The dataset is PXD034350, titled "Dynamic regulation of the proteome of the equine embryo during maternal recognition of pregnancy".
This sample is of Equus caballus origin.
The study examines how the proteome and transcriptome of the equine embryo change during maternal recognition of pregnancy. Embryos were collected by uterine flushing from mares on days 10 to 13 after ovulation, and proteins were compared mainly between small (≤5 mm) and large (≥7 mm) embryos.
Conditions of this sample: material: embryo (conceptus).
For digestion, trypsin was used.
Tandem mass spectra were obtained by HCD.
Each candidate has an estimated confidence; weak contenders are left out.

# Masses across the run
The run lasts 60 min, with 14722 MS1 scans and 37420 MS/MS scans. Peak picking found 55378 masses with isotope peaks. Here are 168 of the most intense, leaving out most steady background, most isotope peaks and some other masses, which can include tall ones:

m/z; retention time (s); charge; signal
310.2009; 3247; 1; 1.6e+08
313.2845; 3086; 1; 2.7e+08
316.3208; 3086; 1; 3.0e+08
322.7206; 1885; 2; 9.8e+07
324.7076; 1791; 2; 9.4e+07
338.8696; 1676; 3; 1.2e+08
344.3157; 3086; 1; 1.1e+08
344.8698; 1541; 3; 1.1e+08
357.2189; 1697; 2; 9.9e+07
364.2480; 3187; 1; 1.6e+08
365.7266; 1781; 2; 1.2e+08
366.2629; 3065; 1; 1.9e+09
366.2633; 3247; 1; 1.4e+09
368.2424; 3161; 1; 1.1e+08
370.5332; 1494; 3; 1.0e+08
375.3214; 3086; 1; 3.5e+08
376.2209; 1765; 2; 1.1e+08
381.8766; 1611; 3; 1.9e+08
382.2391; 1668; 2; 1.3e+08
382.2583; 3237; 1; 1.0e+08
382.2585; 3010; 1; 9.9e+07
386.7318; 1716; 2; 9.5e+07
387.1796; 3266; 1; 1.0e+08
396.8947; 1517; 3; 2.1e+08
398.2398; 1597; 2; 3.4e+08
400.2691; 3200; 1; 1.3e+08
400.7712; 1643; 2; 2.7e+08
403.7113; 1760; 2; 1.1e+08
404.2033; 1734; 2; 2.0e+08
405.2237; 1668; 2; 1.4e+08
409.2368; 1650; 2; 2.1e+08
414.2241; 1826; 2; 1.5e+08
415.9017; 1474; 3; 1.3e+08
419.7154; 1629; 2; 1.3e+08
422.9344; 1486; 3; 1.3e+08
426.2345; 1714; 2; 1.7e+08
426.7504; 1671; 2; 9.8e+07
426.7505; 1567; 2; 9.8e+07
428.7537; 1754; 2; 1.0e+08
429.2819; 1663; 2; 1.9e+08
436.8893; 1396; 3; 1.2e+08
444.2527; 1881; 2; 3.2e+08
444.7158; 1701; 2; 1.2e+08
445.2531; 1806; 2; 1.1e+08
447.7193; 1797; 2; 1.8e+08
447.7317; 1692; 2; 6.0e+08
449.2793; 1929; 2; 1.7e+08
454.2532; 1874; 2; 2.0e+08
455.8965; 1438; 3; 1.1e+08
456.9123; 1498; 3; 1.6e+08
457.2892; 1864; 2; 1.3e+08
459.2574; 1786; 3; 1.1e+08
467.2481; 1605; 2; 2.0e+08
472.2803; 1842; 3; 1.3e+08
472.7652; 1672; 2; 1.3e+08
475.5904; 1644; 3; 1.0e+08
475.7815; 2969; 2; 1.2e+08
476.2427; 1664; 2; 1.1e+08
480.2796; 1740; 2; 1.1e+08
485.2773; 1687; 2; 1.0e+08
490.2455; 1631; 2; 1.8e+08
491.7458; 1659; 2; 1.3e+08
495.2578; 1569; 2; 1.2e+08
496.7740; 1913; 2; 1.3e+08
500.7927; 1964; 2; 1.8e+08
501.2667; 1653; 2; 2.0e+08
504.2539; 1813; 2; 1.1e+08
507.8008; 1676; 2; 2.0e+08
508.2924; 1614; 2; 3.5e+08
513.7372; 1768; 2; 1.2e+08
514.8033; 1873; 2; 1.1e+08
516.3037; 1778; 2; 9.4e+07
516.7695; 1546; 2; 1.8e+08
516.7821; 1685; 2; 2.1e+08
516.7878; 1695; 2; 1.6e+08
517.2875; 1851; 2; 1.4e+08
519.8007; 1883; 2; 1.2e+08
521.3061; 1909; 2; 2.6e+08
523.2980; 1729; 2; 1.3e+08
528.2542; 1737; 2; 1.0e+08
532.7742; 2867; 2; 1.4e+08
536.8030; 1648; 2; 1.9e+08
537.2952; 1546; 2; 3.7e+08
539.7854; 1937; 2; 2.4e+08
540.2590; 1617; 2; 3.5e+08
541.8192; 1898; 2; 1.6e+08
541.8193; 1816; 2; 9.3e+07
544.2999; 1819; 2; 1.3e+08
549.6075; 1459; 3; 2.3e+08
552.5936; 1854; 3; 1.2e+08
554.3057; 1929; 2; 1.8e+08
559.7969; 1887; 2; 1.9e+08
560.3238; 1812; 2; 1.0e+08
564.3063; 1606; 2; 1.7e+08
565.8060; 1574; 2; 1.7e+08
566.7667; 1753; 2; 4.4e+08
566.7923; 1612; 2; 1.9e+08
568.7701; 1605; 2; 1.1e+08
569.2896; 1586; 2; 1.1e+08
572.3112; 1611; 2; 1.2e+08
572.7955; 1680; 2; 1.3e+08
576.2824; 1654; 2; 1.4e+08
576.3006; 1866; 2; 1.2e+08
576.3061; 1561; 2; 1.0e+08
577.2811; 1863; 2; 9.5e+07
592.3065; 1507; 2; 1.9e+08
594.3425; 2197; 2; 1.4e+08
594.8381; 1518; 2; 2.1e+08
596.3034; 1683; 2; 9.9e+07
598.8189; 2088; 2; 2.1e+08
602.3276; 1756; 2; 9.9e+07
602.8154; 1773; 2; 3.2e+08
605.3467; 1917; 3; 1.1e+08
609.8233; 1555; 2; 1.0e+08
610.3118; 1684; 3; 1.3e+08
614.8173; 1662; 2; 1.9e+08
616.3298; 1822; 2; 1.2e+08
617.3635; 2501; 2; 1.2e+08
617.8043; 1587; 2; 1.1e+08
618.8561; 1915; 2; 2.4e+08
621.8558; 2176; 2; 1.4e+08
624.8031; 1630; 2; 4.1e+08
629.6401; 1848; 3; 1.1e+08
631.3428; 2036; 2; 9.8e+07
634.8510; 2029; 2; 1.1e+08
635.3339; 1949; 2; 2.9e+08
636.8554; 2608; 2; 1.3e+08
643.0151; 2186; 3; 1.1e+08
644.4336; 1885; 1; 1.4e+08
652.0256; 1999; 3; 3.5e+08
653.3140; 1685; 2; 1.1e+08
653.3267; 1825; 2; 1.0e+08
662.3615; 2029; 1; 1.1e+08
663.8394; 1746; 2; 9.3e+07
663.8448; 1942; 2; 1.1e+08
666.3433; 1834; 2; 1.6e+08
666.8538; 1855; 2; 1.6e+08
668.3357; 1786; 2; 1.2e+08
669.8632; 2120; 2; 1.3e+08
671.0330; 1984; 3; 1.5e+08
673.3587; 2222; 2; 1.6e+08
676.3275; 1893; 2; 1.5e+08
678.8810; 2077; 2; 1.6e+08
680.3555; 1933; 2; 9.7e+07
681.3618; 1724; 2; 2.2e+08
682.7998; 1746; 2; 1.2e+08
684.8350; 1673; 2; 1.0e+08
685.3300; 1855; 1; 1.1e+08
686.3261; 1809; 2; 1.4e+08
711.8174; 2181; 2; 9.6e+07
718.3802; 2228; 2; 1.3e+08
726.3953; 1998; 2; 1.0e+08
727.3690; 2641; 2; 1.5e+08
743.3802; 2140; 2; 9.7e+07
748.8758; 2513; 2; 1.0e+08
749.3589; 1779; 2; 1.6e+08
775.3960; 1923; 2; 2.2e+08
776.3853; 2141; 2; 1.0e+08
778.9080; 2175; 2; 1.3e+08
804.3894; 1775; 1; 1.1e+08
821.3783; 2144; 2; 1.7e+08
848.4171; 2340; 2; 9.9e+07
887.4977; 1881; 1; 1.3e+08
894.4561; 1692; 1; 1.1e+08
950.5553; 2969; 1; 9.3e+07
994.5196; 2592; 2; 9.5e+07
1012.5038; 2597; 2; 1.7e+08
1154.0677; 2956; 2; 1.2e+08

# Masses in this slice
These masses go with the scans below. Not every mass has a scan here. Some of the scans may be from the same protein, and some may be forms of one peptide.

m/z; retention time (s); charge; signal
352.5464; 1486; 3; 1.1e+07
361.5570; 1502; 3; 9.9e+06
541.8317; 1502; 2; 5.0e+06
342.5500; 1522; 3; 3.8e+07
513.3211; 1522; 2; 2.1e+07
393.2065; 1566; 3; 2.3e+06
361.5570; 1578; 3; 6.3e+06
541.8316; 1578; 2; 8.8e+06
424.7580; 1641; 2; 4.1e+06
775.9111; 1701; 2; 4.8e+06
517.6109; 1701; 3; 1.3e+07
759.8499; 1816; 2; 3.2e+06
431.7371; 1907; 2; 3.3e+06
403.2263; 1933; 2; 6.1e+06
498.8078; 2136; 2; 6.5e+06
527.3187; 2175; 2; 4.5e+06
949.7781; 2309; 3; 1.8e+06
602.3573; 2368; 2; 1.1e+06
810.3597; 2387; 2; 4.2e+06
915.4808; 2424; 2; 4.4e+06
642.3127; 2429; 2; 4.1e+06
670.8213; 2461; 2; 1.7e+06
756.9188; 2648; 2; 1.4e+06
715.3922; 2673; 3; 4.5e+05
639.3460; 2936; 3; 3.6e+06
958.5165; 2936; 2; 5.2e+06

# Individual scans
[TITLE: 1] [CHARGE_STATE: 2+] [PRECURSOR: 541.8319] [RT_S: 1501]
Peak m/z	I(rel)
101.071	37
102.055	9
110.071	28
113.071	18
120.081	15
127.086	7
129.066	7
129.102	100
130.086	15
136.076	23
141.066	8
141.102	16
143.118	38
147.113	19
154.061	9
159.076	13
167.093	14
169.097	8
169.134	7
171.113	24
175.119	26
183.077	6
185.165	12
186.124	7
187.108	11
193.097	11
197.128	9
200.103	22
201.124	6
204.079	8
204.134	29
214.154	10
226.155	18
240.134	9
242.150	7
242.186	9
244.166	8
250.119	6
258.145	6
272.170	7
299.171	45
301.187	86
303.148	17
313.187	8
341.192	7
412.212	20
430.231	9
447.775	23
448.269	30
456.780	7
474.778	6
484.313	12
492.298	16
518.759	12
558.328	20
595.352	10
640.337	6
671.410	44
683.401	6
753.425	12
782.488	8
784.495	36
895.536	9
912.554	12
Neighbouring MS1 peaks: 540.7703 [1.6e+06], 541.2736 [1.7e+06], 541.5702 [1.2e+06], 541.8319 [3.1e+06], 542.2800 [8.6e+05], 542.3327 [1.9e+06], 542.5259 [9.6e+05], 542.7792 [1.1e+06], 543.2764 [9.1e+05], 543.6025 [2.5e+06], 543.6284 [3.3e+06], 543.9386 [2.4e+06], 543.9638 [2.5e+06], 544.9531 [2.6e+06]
What each peak is: 101.071 [imm Q]; 129.102 [y_1-H2O]; 130.086 [y_1-NH3]; 143.118 [a_2]; 147.113 [y_1]; 171.113 [b_2]; 226.155 [y_2-H2O]; 244.166 [y_2]; 299.171 [b_3]; 313.187 [internal-AQI]; 430.231 [y_3]; 447.775 [y_7-H2O²⁺]; 448.269 [y_7-NH3²⁺]; 456.780 [y_7²⁺]; 492.298 [y_8²⁺]; 558.328 [y_4]; 671.410 [y_5]; 784.495 [y_6]; 912.554 [y_7]
Interpretation: VAQILKE[Carbamidomethyl]PK
Match confidence: 65%
Alternatives: other [35%]
Protein: ATP synthase peripheral stalk subunit OSCP, mitochondrial (ATP5PO, A0A9L0SXV8), if the peptide is right

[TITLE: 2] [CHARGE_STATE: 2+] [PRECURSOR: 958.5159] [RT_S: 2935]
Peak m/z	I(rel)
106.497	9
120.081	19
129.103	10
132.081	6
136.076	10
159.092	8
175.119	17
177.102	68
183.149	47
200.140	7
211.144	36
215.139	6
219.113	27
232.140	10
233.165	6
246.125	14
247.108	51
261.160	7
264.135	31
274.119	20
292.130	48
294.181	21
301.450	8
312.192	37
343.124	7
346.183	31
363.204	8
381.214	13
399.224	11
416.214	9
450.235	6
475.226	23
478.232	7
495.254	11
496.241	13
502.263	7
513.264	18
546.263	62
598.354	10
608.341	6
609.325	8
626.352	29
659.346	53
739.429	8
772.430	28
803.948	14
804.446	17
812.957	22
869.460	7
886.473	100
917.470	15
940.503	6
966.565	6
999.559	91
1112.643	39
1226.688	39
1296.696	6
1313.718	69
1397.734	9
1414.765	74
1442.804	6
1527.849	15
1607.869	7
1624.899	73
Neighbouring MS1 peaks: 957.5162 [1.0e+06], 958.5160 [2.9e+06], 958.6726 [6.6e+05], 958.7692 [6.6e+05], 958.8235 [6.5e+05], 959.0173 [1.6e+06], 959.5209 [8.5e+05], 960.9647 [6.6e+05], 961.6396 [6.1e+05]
What each peak is: 120.081 [imm F]; 175.119 [y_1]; 177.102 [a_1]; 183.149 [internal-PL-CO]; 211.144 [internal-PL]; 215.139 [internal-LT]; 232.140 [y_2]; 264.135 [a_2]; 274.119 [b_2-H2O]; 292.130 [b_2]; 294.181 [internal-PLT-H2O]; 312.192 [internal-PLT]; 346.183 [y_3]; 399.224 [internal-SPLT]; 416.214 [internal-LTSN]; 475.226 [y_4]; 502.263 [b_4]; 513.264 [internal-PLTSN]; 546.263 [y_5]; 626.352 [internal-PLTSNL]; 659.346 [y_6]; 772.430 [y_7]; 803.948 [y_15-H2O²⁺]; 804.446 [y_15-NH3²⁺]; 812.957 [y_15²⁺]; 886.473 [y_8]; 917.470 [b_8]; 999.559 [y_9]; 1112.643 [y_10]; 1226.688 [y_11]; 1296.696 [y_12-NH3]; 1313.718 [y_12]; 1397.734 [y_13-NH3]; 1414.765 [y_13]; 1527.849 [y_14]; 1607.869 [y_15-NH3]; 1624.899 [y_15]
Interpretation: [Carbamidomethyl]-FSPLTSNLINLLAENGR
Match confidence: 65%
Alternatives: other [35%]
Protein: ATP synthase peripheral stalk subunit OSCP, mitochondrial (ATP5PO, A0A9L0SXV8), if the peptide is right

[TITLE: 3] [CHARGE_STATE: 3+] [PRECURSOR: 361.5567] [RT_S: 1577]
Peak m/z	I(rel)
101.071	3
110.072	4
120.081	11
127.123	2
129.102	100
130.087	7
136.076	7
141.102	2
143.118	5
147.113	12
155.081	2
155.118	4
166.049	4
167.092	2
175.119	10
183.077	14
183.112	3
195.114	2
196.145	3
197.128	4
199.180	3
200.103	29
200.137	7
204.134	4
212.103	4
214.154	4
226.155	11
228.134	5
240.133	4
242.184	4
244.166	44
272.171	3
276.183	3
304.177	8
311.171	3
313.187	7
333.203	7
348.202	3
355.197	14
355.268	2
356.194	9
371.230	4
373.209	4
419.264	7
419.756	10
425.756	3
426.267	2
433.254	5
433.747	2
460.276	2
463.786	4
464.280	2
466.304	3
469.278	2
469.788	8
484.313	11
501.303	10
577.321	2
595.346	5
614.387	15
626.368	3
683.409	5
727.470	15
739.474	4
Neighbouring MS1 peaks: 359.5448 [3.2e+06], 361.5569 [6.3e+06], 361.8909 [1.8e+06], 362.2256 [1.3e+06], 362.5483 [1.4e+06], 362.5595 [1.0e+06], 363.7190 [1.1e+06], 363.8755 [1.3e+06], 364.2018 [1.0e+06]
What each peak is: 101.071 [imm Q]; 129.102 [a_1]; 130.087 [y_1-NH3]; 147.113 [y_1]; 200.103 [internal-AQ]; 200.137 [a_2]; 226.155 [y_2-H2O]; 228.134 [b_2]; 242.184 [internal-LK]; 244.166 [y_2]; 313.187 [internal-AQI]; 355.197 [y_3-H2O]; 355.268 [internal-ILK]; 356.194 [b_3]; 371.230 [internal-LKE]; 373.209 [y_3]; 419.264 [y_7-H2O²⁺]; 419.756 [y_7-NH3²⁺]; 463.786 [y_8²⁺]; 469.278 [b_4]; 484.313 [internal-ILKE]; 501.303 [y_4]; 614.387 [y_5]; 727.470 [y_6]
Interpretation: [Carbamidomethyl]-VAQILKEPK
Match confidence: 90%
Protein: ATP synthase peripheral stalk subunit OSCP, mitochondrial (ATP5PO, A0A9L0SXV8)

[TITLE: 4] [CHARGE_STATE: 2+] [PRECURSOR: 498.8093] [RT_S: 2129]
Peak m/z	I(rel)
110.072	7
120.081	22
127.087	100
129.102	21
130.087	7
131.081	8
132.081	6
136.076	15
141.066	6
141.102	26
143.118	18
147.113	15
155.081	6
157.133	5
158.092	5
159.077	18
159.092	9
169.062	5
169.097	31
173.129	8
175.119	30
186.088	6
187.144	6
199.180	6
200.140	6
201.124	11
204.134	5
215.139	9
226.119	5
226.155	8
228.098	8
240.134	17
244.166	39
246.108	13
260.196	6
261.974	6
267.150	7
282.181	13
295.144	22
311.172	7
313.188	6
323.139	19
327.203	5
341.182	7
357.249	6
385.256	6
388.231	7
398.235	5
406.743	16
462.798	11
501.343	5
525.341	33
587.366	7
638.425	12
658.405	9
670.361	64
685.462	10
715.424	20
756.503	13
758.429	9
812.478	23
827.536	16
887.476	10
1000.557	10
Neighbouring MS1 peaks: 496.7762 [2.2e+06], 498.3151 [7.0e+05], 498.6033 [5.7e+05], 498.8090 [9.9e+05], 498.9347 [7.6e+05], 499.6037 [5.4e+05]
What each peak is: 129.102 [y_1-H2O]; 130.087 [y_1-NH3]; 131.081 [a_2]; 141.066 [b_2-H2O]; 147.113 [y_1]; 159.077 [b_2]; 226.155 [y_2-H2O]; 228.098 [b_3-H2O]; 244.166 [y_2]; 246.108 [b_3]; 341.182 [b_4-H2O]; 357.249 [y_3]; 525.341 [y_5]; 638.425 [y_6]
Interpretation: TGSLLPALPK
Match confidence: 99%
Protein: Low-density lipoprotein receptor-related protein 2 (LRP2, F6ZGI6)

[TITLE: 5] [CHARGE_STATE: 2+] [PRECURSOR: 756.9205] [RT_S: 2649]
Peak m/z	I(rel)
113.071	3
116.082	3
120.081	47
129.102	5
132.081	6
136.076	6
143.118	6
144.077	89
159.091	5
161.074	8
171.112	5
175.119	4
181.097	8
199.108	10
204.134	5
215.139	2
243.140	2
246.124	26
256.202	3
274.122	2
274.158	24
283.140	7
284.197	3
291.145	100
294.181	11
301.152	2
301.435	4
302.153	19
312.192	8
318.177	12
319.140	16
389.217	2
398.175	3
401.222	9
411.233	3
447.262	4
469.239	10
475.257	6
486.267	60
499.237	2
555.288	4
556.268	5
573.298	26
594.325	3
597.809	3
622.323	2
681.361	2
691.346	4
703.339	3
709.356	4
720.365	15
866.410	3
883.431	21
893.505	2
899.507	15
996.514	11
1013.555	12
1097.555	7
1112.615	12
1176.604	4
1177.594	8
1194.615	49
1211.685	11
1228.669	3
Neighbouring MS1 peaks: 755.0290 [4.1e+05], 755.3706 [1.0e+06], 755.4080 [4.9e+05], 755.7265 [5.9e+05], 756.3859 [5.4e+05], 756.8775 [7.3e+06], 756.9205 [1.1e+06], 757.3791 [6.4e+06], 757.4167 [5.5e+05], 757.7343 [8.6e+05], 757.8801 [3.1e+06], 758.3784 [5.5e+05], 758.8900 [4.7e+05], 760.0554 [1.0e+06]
What each peak is: 159.091 [imm W]; 161.074 [a_1]; 175.119 [y_1]; 274.158 [a_2]; 302.153 [b_2]; 401.222 [b_3]; 486.267 [y_4-NH3]; 899.507 [y_7]; 996.514 [y_8-NH3]; 1013.555 [y_8]; 1112.615 [y_9]; 1211.685 [y_10]
Interpretation: [Carbamidomethyl]-MLVVNPWLTQVR
Match confidence: 35%
Alternatives: other [65%]
Protein: Low-density lipoprotein receptor-related protein 2 (LRP2, F6ZGI6), if the peptide is right

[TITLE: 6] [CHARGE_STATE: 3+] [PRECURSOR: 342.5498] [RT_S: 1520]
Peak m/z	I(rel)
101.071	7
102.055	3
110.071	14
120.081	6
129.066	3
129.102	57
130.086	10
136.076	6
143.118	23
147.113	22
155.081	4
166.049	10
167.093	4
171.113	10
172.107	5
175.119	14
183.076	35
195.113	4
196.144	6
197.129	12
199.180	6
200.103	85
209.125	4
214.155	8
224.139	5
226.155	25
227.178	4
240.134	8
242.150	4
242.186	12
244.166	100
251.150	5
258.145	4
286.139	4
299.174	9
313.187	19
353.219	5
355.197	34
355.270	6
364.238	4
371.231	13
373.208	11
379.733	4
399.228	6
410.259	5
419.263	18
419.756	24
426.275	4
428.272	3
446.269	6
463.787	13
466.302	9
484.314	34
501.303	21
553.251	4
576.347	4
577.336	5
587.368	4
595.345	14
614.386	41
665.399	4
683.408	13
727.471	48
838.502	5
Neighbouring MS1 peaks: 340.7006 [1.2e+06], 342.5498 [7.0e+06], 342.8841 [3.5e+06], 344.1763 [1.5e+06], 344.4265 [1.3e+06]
Relative to scan 3, this peptide measures about 57.02 Da lighter. Recurring here: scan 3's y_1, y_2, y_3, y_4, y_5, y_6 and y_8²⁺. Moved by the same mass: scan 3's b_2 to 171.113, b_3 to 299.174.
What each peak is: 101.071 [imm Q]; 102.055 [imm E]; 129.102 [y_1-H2O]; 130.086 [y_1-NH3]; 143.118 [a_2]; 147.113 [y_1]; 171.113 [b_2]; 172.107 [internal-AQ-CO]; 200.103 [internal-AQ]; 226.155 [y_2-H2O]; 240.134 [internal-KE-H2O]; 242.150 [y_4-H2O²⁺]; 242.186 [internal-LK]; 244.166 [y_2]; 258.145 [internal-KE]; 299.174 [b_3]; 313.187 [internal-AQI]; 353.219 [internal-LKE-H2O]; 355.197 [y_3-H2O]; 355.270 [internal-ILK]; 364.238 [y_6²⁺]; 371.231 [internal-LKE]; 373.208 [y_3]; 419.263 [y_7-H2O²⁺]; 419.756 [y_7-NH3²⁺]; 428.272 [y_7²⁺]; 463.787 [y_8²⁺]; 484.314 [internal-ILKE]; 501.303 [y_4]; 614.386 [y_5]; 727.471 [y_6]; 838.502 [y_7-NH3]
Interpretation: VAQILKEPK
Match confidence: 99%
Protein: ATP synthase peripheral stalk subunit OSCP, mitochondrial (ATP5PO, A0A9L0SXV8)

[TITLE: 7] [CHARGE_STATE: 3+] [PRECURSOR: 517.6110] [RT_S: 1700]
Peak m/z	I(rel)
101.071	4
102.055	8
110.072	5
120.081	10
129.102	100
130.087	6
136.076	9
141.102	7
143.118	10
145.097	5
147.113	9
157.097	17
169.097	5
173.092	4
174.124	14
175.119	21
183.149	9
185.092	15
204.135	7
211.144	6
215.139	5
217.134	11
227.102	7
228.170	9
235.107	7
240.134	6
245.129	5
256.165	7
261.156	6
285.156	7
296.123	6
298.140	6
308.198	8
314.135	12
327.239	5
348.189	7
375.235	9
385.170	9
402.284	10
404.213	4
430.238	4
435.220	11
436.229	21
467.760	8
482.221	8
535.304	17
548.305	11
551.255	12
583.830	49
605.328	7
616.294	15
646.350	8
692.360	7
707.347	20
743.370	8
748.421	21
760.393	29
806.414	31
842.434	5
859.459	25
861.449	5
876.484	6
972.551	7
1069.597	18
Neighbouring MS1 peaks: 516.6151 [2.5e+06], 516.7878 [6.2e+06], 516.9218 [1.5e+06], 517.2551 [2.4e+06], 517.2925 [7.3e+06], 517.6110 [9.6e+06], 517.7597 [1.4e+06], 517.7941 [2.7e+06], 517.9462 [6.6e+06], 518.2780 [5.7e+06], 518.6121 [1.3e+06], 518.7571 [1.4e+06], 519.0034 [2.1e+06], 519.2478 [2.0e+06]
What each peak is: 102.055 [imm E]; 157.097 [a_2]; 175.119 [y_1]; 185.092 [b_2]; 296.123 [b_3-H2O]; 298.140 [internal-PEA]; 308.198 [internal-PPL]; 314.135 [b_3]; 385.170 [b_4]; 402.284 [y_3]; 430.238 [y_7²⁺]; 482.221 [b_5]; 535.304 [y_9²⁺]; 583.830 [y_10²⁺]; 605.328 [internal-PEAPPL]; 646.350 [y_5]; 692.360 [b_7]; 743.370 [y_6-NH3]; 760.393 [y_6]; 842.434 [y_7-NH3]; 859.459 [y_7]; 972.551 [y_8]; 1069.597 [y_9]
Interpretation: SPEAPPLVNEDVKR
Match confidence: 99%
Protein: Dolichyl-diphosphooligosaccharide--protein glycosyltransferase subunit 1 (RPN1, A0A3Q2HGV6)

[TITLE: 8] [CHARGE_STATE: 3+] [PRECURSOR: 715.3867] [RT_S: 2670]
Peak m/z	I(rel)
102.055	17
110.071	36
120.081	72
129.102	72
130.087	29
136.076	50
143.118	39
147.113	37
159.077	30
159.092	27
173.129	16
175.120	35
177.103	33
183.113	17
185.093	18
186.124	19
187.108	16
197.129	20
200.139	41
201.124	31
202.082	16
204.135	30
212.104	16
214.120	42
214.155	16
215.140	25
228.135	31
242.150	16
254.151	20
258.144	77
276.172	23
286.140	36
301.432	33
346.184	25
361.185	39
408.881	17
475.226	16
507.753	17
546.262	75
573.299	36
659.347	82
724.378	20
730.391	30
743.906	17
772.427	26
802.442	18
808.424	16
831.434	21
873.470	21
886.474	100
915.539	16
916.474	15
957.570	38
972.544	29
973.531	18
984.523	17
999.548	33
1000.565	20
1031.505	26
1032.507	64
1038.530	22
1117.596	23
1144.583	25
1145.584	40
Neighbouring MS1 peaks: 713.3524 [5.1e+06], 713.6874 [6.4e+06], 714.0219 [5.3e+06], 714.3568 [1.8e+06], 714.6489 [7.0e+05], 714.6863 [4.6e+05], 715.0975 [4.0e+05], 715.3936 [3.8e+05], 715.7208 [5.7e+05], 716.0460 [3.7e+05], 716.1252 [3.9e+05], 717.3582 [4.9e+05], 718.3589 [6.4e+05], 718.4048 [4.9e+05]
What each peak is: 102.055 [a_1]; 120.081 [imm F]; 175.120 [y_1]; 346.184 [y_3]; 475.226 [y_4]; 507.753 [b_9-H2O²⁺]; 546.262 [y_5]; 573.299 [b_10²⁺]; 659.347 [y_6]; 730.391 [b_6]; 772.427 [y_7]; 831.434 [b_7]; 886.474 [y_8]; 999.548 [y_9]; 1032.507 [b_9]; 1117.596 [a_10]; 1145.584 [b_10]
Interpretation: ERFSPLTSNLINLLAENGR
Match confidence: 99%
Protein: ATP synthase peripheral stalk subunit OSCP, mitochondrial (ATP5PO, A0A9L0SXV8)

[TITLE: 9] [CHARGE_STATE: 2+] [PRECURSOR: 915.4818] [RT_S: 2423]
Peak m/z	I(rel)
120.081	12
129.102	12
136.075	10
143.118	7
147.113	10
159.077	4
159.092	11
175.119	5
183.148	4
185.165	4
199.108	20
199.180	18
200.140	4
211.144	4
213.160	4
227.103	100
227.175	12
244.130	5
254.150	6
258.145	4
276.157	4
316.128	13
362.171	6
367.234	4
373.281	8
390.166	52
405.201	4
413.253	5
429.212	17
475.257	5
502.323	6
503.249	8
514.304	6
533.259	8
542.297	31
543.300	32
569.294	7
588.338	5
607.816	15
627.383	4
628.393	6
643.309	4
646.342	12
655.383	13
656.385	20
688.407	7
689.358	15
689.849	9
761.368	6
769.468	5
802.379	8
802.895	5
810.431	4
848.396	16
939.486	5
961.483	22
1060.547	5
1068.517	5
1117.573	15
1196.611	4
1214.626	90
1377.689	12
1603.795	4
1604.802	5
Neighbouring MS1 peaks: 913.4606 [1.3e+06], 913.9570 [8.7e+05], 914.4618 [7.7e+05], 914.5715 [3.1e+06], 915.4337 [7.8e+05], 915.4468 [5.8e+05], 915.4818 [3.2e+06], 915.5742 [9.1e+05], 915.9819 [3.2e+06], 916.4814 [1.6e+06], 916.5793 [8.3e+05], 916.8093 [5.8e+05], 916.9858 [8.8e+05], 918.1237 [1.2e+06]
What each peak is: 129.102 [y_1-H2O]; 136.075 [imm Y]; 147.113 [y_1]; 199.180 [a_2]; 227.175 [b_2]; 254.150 [internal-PGV]; 258.145 [y_2-H2O]; 276.157 [y_2]; 367.234 [internal-PGVL]; 390.166 [internal-PEY]; 405.201 [y_3]; 503.249 [internal-LPEY]; 533.259 [y_4]; 569.294 [internal-PGVLSD]; 607.816 [y_11²⁺]; 643.309 [internal-PEYPGV]; 646.342 [y_5]; 689.358 [y_12²⁺]; 761.368 [y_6]; 848.396 [y_7]; 961.483 [y_8]; 1060.547 [y_9]; 1117.573 [y_10]; 1196.611 [y_11-H2O]; 1214.626 [y_11]; 1377.689 [y_12]; 1603.795 [y_14]; 1604.802 [y_14 iso1]
Interpretation: LLPEYPGVLSDIQEEK
Match confidence: 99%
Protein: Dihydrofolate reductase (DHFR, F6PUB9)

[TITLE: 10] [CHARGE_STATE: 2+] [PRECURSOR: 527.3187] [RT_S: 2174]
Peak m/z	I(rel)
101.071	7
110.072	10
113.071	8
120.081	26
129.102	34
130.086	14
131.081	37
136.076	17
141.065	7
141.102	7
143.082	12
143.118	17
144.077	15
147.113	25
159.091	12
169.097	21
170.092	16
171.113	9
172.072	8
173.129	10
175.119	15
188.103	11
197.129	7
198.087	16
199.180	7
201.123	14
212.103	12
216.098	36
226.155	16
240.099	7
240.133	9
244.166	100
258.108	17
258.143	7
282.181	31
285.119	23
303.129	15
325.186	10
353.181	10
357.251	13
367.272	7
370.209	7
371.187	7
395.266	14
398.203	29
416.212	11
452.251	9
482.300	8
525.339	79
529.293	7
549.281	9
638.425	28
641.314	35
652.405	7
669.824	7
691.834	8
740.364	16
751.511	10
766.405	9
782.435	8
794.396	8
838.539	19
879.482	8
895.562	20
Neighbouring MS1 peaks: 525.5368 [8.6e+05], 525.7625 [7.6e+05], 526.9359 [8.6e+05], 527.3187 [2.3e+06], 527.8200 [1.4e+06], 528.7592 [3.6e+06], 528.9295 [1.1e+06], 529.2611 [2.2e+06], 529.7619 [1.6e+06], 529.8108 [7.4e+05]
Compared with scan 4, this peptide measures about 57.02 Da heavier. Shared peaks include scan 4's y_1, y_2, y_3, y_5 and y_6. Moved by the same mass: that scan's b_2 to 216.098, b_3 to 303.129.
What each peak is: 129.102 [y_1-H2O]; 130.086 [y_1-NH3]; 131.081 [a_1]; 141.102 [internal-PA-CO]; 147.113 [y_1]; 169.097 [internal-PA]; 173.129 [internal-SL-CO]; 188.103 [a_2]; 198.087 [b_2-H2O]; 201.123 [internal-SL]; 216.098 [b_2]; 226.155 [y_2-H2O]; 240.133 [internal-GSL-H2O]; 244.166 [y_2]; 258.143 [internal-GSL]; 282.181 [internal-LPA]; 285.119 [b_3-H2O]; 303.129 [b_3]; 357.251 [y_3]; 395.266 [internal-LLPA]; 398.203 [b_4-H2O]; 416.212 [b_4]; 525.339 [y_5]; 529.293 [b_5]; 638.425 [y_6]; 751.511 [y_7]; 838.539 [y_8]; 895.562 [y_9]
Interpretation: [Carbamidomethyl]-TGSLLPALPK
Match confidence: 85%
Alternatives: other [15%]
Protein: Low-density lipoprotein receptor-related protein 2 (LRP2, F6ZGI6)

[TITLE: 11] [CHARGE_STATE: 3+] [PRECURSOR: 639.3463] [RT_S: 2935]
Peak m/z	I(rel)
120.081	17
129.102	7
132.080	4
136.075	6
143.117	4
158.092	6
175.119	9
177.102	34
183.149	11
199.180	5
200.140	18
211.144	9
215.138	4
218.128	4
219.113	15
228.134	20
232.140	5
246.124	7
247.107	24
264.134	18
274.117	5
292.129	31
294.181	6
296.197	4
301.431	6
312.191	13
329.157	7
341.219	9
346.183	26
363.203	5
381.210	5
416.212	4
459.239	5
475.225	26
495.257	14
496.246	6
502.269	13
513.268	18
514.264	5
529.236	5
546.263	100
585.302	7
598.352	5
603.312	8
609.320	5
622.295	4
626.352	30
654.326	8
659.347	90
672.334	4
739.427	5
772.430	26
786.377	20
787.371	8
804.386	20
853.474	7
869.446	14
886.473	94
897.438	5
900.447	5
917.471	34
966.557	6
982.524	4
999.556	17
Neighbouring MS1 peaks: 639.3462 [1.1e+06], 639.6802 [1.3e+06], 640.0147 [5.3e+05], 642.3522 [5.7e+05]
Compared with scan 8, the neutral mass is about 228.12 Da lighter. The peaks in common include scan 8's y_1, y_3, y_4, y_5, y_6, y_7, y_8 and y_9. Moved by the same mass: that scan's b_6 to 502.269 (b_4 here), b_7 to 603.312 (b_5 here), b_9 to 804.386 (b_7 here), b_10 to 917.471 (b_8 here).
What each peak is: 120.081 [imm F]; 158.092 [y_1-NH3]; 175.119 [y_1]; 177.102 [a_1]; 183.149 [internal-PL-CO]; 200.140 [internal-NL-CO]; 211.144 [internal-PL]; 215.138 [internal-LT]; 228.134 [internal-NL]; 232.140 [y_2]; 264.134 [a_2]; 274.117 [b_2-H2O]; 292.129 [b_2]; 294.181 [internal-PLT-H2O]; 312.191 [internal-PLT]; 329.157 [y_3-NH3]; 341.219 [internal-NLI]; 346.183 [y_3]; 416.212 [internal-LTSN]; 475.225 [y_4]; 502.269 [b_4]; 513.268 [internal-PLTSN]; 529.236 [y_5-NH3]; 546.263 [y_5]; 585.302 [b_5-H2O]; 603.312 [b_5]; 626.352 [internal-PLTSNL]; 659.347 [y_6]; 672.334 [b_6-H2O]; 772.430 [y_7]; 786.377 [b_7-H2O]; 804.386 [b_7]; 869.446 [y_8-NH3]; 886.473 [y_8]; 900.447 [b_8-NH3]; 917.471 [b_8]; 982.524 [y_9-NH3]; 999.556 [y_9]
Interpretation: [Carbamidomethyl]-FSPLTSNLINLLAENGR
Match confidence: 60%
Alternatives: other [40%]
Protein: ATP synthase peripheral stalk subunit OSCP, mitochondrial (ATP5PO, A0A9L0SXV8), if the peptide is right

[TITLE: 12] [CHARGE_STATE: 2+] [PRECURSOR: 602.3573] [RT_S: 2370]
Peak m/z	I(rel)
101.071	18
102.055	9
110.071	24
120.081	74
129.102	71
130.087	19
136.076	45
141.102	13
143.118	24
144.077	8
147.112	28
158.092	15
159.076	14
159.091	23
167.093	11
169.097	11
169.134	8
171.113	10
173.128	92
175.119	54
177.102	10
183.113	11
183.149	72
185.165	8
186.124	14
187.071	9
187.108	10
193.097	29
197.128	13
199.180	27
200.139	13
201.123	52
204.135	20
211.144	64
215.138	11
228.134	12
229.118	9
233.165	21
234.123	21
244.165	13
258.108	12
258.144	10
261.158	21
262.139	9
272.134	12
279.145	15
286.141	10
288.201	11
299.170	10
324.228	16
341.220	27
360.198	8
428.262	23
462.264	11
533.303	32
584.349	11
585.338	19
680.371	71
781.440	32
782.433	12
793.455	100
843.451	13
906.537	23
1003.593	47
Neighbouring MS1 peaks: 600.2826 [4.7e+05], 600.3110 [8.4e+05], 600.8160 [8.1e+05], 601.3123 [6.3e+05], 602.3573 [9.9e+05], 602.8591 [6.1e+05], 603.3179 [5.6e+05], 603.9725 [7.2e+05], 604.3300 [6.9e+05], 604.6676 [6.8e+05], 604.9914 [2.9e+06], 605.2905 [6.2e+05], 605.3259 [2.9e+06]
What each peak is: 120.081 [imm F]; 158.092 [y_1-NH3]; 173.128 [a_2]; 175.119 [y_1]; 183.113 [b_2-H2O]; 201.123 [b_2]; 324.228 [internal-PLL]; 462.264 [y_4]; 533.303 [y_5]; 680.371 [y_6]; 793.455 [y_7]; 906.537 [y_8]; 1003.593 [y_9]
Interpretation: TVPLLFASTVR
Match confidence: 99%
Protein: Arachidonate--CoA ligase (SLC27A4, A0A9L0RBB4)

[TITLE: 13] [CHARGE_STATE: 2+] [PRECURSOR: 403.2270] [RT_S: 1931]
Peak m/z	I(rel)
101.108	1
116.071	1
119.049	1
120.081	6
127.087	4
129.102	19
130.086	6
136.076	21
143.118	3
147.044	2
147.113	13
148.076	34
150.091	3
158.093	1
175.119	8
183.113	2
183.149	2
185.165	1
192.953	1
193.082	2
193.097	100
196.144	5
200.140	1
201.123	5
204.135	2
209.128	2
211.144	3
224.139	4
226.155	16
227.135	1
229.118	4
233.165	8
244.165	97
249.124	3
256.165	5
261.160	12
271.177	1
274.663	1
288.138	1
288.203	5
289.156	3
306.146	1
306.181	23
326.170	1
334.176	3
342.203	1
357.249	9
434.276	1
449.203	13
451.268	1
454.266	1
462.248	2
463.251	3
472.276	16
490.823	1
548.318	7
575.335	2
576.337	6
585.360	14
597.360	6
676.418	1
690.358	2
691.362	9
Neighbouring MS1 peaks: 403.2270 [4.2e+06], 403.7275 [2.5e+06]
What each peak is: 101.108 [imm K]; 129.102 [y_1-H2O]; 130.086 [y_1-NH3]; 136.076 [imm Y]; 147.113 [y_1]; 226.155 [y_2-H2O]; 244.165 [y_2]; 306.181 [a_3]; 326.170 [internal-DIP]; 334.176 [b_3]; 357.249 [y_3]; 449.203 [b_4]; 454.266 [y_4-H2O]; 472.276 [y_4]
Interpretation: LYGDIPK
Match confidence: 45%
Alternatives: LYGDLPK [45%]
These differ only by I and L, which have the same mass.
Protein: Sodium channel protein (GORASP1, A0A5F5PHC9)

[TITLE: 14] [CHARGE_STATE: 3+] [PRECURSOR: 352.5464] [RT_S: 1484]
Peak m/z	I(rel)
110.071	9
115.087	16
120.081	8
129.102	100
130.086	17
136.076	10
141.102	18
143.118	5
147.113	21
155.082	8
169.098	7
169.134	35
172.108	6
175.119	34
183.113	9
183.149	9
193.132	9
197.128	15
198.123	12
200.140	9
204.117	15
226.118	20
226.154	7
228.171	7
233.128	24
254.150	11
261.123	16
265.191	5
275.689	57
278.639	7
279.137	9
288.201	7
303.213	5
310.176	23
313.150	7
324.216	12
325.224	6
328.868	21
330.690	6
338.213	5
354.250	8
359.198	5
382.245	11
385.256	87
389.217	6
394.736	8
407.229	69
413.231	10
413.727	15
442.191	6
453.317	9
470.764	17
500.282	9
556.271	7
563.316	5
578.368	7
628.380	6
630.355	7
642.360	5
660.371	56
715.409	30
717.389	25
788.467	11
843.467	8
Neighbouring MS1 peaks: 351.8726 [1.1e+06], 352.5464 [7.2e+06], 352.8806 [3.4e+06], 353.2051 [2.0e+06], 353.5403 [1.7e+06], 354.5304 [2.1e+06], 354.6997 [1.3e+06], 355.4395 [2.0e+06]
What each peak is: 129.102 [y_1-H2O]; 130.086 [y_1-NH3]; 136.076 [imm Y]; 141.102 [a_2]; 147.113 [y_1]; 169.098 [b_2]; 204.117 [y_3²⁺]; 254.150 [internal-PGV]; 310.176 [y_2]; 325.224 [internal-PVK]; 328.868 [y_9³⁺]; 330.690 [y_6²⁺]; 382.245 [internal-VKPG]; 389.217 [y_3-H2O]; 394.736 [y_7²⁺]; 407.229 [y_3]; 563.316 [y_5]; 578.368 [internal-PVKPGV]; 660.371 [y_6]; 788.467 [y_7]
Interpretation: APVKPGVPYK
Match confidence: 99%
Protein: NAD(P) transhydrogenase, mitochondrial (NNT, A0A3Q2HMT7)
Probably co-isolated: LPQSKDPLR, 3+, precursor 351.87. Ions: 175.119 [y_1]; 288.201 [y_2]; 385.256 [y_3]; 500.282 [y_4]; 628.380 [y_5]; 715.409 [y_6]; 843.467 [y_7]

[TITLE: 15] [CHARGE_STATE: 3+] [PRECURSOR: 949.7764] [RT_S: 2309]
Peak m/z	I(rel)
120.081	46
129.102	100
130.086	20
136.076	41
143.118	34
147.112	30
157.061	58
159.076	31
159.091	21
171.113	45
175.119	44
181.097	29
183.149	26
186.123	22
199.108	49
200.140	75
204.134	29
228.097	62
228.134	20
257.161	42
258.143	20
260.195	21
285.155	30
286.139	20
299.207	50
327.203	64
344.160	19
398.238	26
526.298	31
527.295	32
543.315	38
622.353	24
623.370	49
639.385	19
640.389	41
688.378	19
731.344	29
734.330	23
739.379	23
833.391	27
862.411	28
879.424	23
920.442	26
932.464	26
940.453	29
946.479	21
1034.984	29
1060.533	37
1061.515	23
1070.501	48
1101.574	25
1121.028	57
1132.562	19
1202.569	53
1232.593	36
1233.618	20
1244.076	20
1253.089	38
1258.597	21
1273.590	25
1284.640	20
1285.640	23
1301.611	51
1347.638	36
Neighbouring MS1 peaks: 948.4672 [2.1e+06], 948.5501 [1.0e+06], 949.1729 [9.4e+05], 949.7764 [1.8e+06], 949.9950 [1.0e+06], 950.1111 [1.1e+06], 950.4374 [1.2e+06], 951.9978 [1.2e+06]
What each peak is: 120.081 [imm F]; 136.076 [imm Y]; 157.061 [b_2-H2O]; 228.097 [b_3-H2O]; 327.203 [internal-NLV]; 398.238 [internal-ANLV]; 734.330 [y_6]; 833.391 [y_7]; 946.479 [y_8]; 1034.984 [y_18²⁺]; 1060.533 [y_9]; 1061.515 [y_19-H2O²⁺]; 1070.501 [y_19²⁺]; 1121.028 [y_20²⁺]; 1202.569 [y_21²⁺]; 1232.593 [y_11]; 1244.076 [y_22-H2O²⁺]; 1253.089 [y_22²⁺]; 1301.611 [y_23²⁺]; 1347.638 [y_12]
Interpretation: SSAPTYTATEDTFKDTANLVREDSEV
Match confidence: 90%
Protein: Low-density lipoprotein receptor-related protein 2 (LRP2, F6ZGI6)

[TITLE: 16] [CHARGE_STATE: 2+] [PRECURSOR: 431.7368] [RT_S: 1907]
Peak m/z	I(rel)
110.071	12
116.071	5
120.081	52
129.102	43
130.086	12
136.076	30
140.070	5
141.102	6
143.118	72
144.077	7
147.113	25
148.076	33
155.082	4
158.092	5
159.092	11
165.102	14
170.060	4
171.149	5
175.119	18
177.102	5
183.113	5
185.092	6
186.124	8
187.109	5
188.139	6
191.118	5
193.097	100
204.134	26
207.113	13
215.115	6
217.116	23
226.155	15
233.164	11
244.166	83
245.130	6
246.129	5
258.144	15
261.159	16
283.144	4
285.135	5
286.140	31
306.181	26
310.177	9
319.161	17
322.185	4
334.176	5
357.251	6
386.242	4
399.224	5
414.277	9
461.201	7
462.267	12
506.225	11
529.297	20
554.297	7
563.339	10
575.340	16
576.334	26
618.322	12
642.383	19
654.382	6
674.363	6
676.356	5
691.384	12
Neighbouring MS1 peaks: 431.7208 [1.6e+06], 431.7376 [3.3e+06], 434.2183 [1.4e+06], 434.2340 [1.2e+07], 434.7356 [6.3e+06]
What each peak is: 129.102 [y_1-H2O]; 130.086 [y_1-NH3]; 136.076 [imm Y]; 143.118 [a_1]; 147.113 [y_1]; 226.155 [y_2-H2O]; 244.166 [y_2]; 286.140 [internal-GDI]; 306.181 [a_2]; 334.176 [b_2]; 357.251 [y_3]; 506.225 [b_4]; 529.297 [y_5]
Interpretation: [Carbamidomethyl]-LYGDIPK
Match confidence: 15%
Alternatives: [Carbamidomethyl]-LYGDLPK [15%]; other [70%]
These differ only by I and L, which have the same mass.
Protein: Sodium channel protein (GORASP1, A0A5F5PHC9), if the peptide is right

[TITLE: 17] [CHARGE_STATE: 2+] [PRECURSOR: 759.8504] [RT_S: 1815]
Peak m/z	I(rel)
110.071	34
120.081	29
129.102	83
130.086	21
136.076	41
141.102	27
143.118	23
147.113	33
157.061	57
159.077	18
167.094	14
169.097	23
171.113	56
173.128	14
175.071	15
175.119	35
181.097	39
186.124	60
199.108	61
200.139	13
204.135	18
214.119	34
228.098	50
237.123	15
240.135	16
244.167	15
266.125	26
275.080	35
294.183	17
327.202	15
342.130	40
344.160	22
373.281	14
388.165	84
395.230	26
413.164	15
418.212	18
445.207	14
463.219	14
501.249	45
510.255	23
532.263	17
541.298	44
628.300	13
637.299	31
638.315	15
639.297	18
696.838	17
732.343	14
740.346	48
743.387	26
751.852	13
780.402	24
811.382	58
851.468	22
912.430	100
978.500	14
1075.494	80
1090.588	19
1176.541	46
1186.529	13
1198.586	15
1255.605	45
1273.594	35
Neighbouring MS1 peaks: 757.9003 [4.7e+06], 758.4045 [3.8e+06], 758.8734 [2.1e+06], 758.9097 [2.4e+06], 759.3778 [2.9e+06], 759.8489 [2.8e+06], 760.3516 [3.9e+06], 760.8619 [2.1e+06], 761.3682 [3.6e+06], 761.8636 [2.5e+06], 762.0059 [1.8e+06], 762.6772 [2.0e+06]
What each peak is: 120.081 [imm F]; 129.102 [y_1-H2O]; 130.086 [y_1-NH3]; 136.076 [imm Y]; 147.113 [y_1]; 157.061 [b_2-H2O]; 175.071 [b_2]; 228.098 [b_3-H2O]; 294.183 [y_2]; 395.230 [y_3]; 463.219 [internal-PTYT]; 510.255 [y_4]; 628.300 [y_11-H2O²⁺]; 637.299 [y_11²⁺]; 639.297 [y_5]; 740.346 [y_6]; 811.382 [y_7]; 912.430 [y_8]; 1075.494 [y_9]; 1176.541 [y_10]; 1273.594 [y_11]
Interpretation: SSAPTYTATEDTFK
Match confidence: 99%
Protein: Low-density lipoprotein receptor-related protein 2 (LRP2, F6ZGI6)

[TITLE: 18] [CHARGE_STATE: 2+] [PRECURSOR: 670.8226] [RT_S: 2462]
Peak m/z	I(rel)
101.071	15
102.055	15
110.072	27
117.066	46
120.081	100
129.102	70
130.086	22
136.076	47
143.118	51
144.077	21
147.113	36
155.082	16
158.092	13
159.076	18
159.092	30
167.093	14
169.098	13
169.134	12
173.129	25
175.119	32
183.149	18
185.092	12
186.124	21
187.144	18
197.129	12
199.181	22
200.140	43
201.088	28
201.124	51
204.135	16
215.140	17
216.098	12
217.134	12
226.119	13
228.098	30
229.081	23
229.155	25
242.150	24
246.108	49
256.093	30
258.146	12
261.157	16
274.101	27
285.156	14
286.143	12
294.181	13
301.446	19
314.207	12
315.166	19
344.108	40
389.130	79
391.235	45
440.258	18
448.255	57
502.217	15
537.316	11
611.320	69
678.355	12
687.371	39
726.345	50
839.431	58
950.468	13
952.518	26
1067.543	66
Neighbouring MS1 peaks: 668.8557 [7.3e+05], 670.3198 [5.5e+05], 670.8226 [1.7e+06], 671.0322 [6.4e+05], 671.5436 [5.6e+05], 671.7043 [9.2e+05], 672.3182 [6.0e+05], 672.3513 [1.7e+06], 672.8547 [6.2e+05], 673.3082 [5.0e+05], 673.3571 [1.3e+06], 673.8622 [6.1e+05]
What each peak is: 102.055 [imm E]; 117.066 [a_1]; 120.081 [imm F]; 129.102 [y_1-H2O]; 130.086 [y_1-NH3]; 136.076 [imm Y]; 147.113 [y_1]; 155.082 [internal-GP]; 246.108 [a_2]; 256.093 [b_2-H2O]; 274.101 [b_2]; 294.181 [y_2]; 389.130 [b_3]; 391.235 [y_3]; 448.255 [y_4]; 502.217 [b_4]; 611.320 [y_5]; 726.345 [y_6]; 839.431 [y_7]; 952.518 [y_8]; 1067.543 [y_9]
Interpretation: [Carbamidomethyl]-SEDLLDYGPFK
Match confidence: 55%
Alternatives: SE[Carbamidomethyl]DLLDYGPFK [15%]; other [30%]
Localization is not certain.
Protein: Dolichyl-diphosphooligosaccharide--protein glycosyltransferase subunit 1 (RPN1, A0A3Q2HGV6), if the peptide is right

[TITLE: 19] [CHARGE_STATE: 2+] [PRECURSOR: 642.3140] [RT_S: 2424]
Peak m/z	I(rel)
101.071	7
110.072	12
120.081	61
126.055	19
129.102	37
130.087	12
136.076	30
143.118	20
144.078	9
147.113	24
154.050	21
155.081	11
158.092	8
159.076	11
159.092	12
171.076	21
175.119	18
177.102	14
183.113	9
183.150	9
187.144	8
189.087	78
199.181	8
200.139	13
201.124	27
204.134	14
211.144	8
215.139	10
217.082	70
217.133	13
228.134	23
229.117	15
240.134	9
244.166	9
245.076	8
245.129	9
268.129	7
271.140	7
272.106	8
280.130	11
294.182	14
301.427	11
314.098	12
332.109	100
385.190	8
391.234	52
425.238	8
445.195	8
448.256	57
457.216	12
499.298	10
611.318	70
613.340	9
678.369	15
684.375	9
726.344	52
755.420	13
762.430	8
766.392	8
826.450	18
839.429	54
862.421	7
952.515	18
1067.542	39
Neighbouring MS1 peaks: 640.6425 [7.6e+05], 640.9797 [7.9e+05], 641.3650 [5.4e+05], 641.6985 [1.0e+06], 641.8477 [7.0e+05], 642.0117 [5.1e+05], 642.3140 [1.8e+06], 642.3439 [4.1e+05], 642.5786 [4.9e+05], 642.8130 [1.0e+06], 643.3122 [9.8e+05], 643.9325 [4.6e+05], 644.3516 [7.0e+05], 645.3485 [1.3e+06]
What each peak is: 120.081 [imm F]; 129.102 [y_1-H2O]; 130.087 [y_1-NH3]; 136.076 [imm Y]; 147.113 [y_1]; 155.081 [internal-GP]; 189.087 [a_2]; 201.124 [internal-DL-CO]; 217.082 [b_2]; 217.133 [internal-PF-CO]; 229.117 [internal-DL]; 245.076 [internal-ED]; 245.129 [internal-PF]; 294.182 [y_2]; 314.098 [b_3-H2O]; 332.109 [b_3]; 391.234 [y_3]; 445.195 [b_4]; 448.256 [y_4]; 611.318 [y_5]; 726.344 [y_6]; 839.429 [y_7]; 952.515 [y_8]; 1067.542 [y_9]
Interpretation: SEDLLDYGPFK
Match confidence: 99%
Protein: Dolichyl-diphosphooligosaccharide--protein glycosyltransferase subunit 1 (RPN1, A0A3Q2HGV6)

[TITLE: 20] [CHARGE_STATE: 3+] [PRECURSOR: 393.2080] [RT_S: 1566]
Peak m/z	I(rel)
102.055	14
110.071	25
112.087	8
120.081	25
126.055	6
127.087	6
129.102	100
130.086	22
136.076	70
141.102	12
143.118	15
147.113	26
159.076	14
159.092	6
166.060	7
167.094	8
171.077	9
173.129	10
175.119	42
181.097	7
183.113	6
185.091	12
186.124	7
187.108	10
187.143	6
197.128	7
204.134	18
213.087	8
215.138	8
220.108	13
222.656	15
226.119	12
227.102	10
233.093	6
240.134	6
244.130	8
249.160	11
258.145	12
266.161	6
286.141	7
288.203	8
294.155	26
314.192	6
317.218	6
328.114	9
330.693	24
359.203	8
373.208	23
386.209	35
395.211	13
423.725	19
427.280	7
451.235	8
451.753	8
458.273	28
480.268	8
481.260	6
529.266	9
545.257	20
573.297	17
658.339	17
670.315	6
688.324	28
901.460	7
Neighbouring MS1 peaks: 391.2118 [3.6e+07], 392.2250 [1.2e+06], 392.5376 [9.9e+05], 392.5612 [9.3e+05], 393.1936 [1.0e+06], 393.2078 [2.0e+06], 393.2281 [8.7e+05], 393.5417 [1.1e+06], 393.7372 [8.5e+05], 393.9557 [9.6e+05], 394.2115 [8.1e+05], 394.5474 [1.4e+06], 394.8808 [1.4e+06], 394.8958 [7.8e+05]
What each peak is: 102.055 [imm E]; 129.102 [y_1-H2O]; 130.086 [y_1-NH3]; 136.076 [imm Y]; 147.113 [y_1]; 187.108 [y_3²⁺]; 249.160 [a_2]; 258.145 [y_2-H2O]; 373.208 [y_3]; 451.235 [y_7²⁺]; 545.257 [y_4]; 658.339 [y_5]; 901.460 [y_7]
Interpretation: LYDKID[Carbamidomethyl]PEK
Match confidence: 75%
Alternatives: other [25%]
Protein: Acyl carrier protein (NDUFAB1, A0A9L0T3S8), if the peptide is right

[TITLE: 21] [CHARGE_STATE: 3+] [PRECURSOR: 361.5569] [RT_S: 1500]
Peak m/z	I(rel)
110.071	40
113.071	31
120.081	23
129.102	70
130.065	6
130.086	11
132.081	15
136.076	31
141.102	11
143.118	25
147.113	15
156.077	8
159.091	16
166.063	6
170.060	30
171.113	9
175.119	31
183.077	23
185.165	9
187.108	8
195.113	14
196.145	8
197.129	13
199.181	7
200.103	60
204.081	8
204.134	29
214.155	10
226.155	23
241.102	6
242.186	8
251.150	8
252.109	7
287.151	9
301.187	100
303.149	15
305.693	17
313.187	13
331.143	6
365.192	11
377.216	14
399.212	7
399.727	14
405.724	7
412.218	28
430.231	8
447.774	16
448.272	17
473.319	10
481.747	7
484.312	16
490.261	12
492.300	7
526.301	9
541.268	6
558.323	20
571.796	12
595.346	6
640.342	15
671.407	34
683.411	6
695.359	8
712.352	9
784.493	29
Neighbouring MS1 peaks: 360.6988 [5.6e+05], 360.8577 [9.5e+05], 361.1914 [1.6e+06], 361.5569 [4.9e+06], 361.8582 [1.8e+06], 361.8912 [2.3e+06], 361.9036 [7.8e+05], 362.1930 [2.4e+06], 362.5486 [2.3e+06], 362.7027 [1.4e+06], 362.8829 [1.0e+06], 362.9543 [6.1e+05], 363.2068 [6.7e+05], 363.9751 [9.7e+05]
Relative to scan 6, this peptide measures about 57.02 Da heavier. Shared peaks include that scan's b_2 and y_1. Moved by the same mass, divided by the ion's charge: that scan's y_3 to 430.231, y_4 to 558.323, y_5 to 671.407, y_6 to 784.493, y_8²⁺ to 492.300.
What each peak is: 129.102 [y_1-H2O]; 130.086 [y_1-NH3]; 143.118 [a_2]; 147.113 [y_1]; 171.113 [b_2]; 226.155 [y_2-H2O]; 412.218 [y_3-H2O]; 430.231 [y_3]; 447.774 [y_7-H2O²⁺]; 448.272 [y_7-NH3²⁺]; 492.300 [y_8²⁺]; 558.323 [y_4]; 671.407 [y_5]; 784.493 [y_6]
Interpretation: VAQILKE[Carbamidomethyl]PK
Match confidence: 55%
Alternatives: other [45%]
Protein: ATP synthase peripheral stalk subunit OSCP, mitochondrial (ATP5PO, A0A9L0SXV8), if the peptide is right

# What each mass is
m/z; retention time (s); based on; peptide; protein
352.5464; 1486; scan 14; APVKPGVPYK; NNT
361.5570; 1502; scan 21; VAQILKE[Carbamidomethyl]PK (uncertain); ATP5PO, if the peptide is right
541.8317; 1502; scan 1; VAQILKE[Carbamidomethyl]PK (uncertain); ATP5PO, if the peptide is right
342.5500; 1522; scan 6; VAQILKEPK; ATP5PO
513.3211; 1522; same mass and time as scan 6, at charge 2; VAQILKEPK; ATP5PO
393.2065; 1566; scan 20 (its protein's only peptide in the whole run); LYDKID[Carbamidomethyl]PEK (uncertain); NDUFAB1, if the peptide is right (rests on one peptide)
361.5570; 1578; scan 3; [Carbamidomethyl]-VAQILKEPK; ATP5PO
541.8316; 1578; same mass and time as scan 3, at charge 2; [Carbamidomethyl]-VAQILKEPK; ATP5PO
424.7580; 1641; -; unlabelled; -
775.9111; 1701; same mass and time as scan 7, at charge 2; SPEAPPLVNEDVKR; RPN1
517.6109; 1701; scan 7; SPEAPPLVNEDVKR; RPN1
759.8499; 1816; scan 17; SSAPTYTATEDTFK; LRP2
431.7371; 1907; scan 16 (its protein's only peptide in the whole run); [Carbamidomethyl]-LYGDIPK (only a guess); GORASP1, if the peptide is right (rests on one peptide)
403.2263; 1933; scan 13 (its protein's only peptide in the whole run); LYGDIPK (I or L uncertain); GORASP1 (rests on one peptide)
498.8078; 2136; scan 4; TGSLLPALPK; LRP2
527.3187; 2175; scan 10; [Carbamidomethyl]-TGSLLPALPK; LRP2
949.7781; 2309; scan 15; SSAPTYTATEDTFKDTANLVREDSEV; LRP2
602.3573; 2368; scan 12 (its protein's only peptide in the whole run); TVPLLFASTVR; SLC27A4 (rests on one peptide)
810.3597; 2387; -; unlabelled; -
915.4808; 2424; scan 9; LLPEYPGVLSDIQEEK; DHFR
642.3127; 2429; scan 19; SEDLLDYGPFK; RPN1
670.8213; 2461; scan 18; [Carbamidomethyl]-SEDLLDYGPFK (uncertain); RPN1, if the peptide is right
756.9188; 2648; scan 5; [Carbamidomethyl]-MLVVNPWLTQVR (only a guess); LRP2, if the peptide is right
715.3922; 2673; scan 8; ERFSPLTSNLINLLAENGR; ATP5PO
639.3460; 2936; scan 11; [Carbamidomethyl]-FSPLTSNLINLLAENGR (uncertain); ATP5PO, if the peptide is right
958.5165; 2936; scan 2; [Carbamidomethyl]-FSPLTSNLINLLAENGR (uncertain); ATP5PO, if the peptide is right

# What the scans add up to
- Scans 3, 6 and 8: 2 peptides of ATP synthase peripheral stalk subunit OSCP, mitochondrial (ATP5PO, A0A9L0SXV8). These scans cover residues 79-87 and 113-131 of its 227 residues. Scans 1, 2, 11 and 21 may belong here too.
- Scans 4, 10, 15 and 17: 3 peptides of Low-density lipoprotein receptor-related protein 2 (LRP2, F6ZGI6). These scans cover residues 4456-4465 and 4637-4662 of its 4662 residues. Scan 5 may belong here too.
- Scans 7 and 19: 2 peptides of Dolichyl-diphosphooligosaccharide--protein glycosyltransferase subunit 1 (RPN1, A0A3Q2HGV6). These scans cover residues 27-40 and 196-206 of its 625 residues. Scan 18 may belong here too.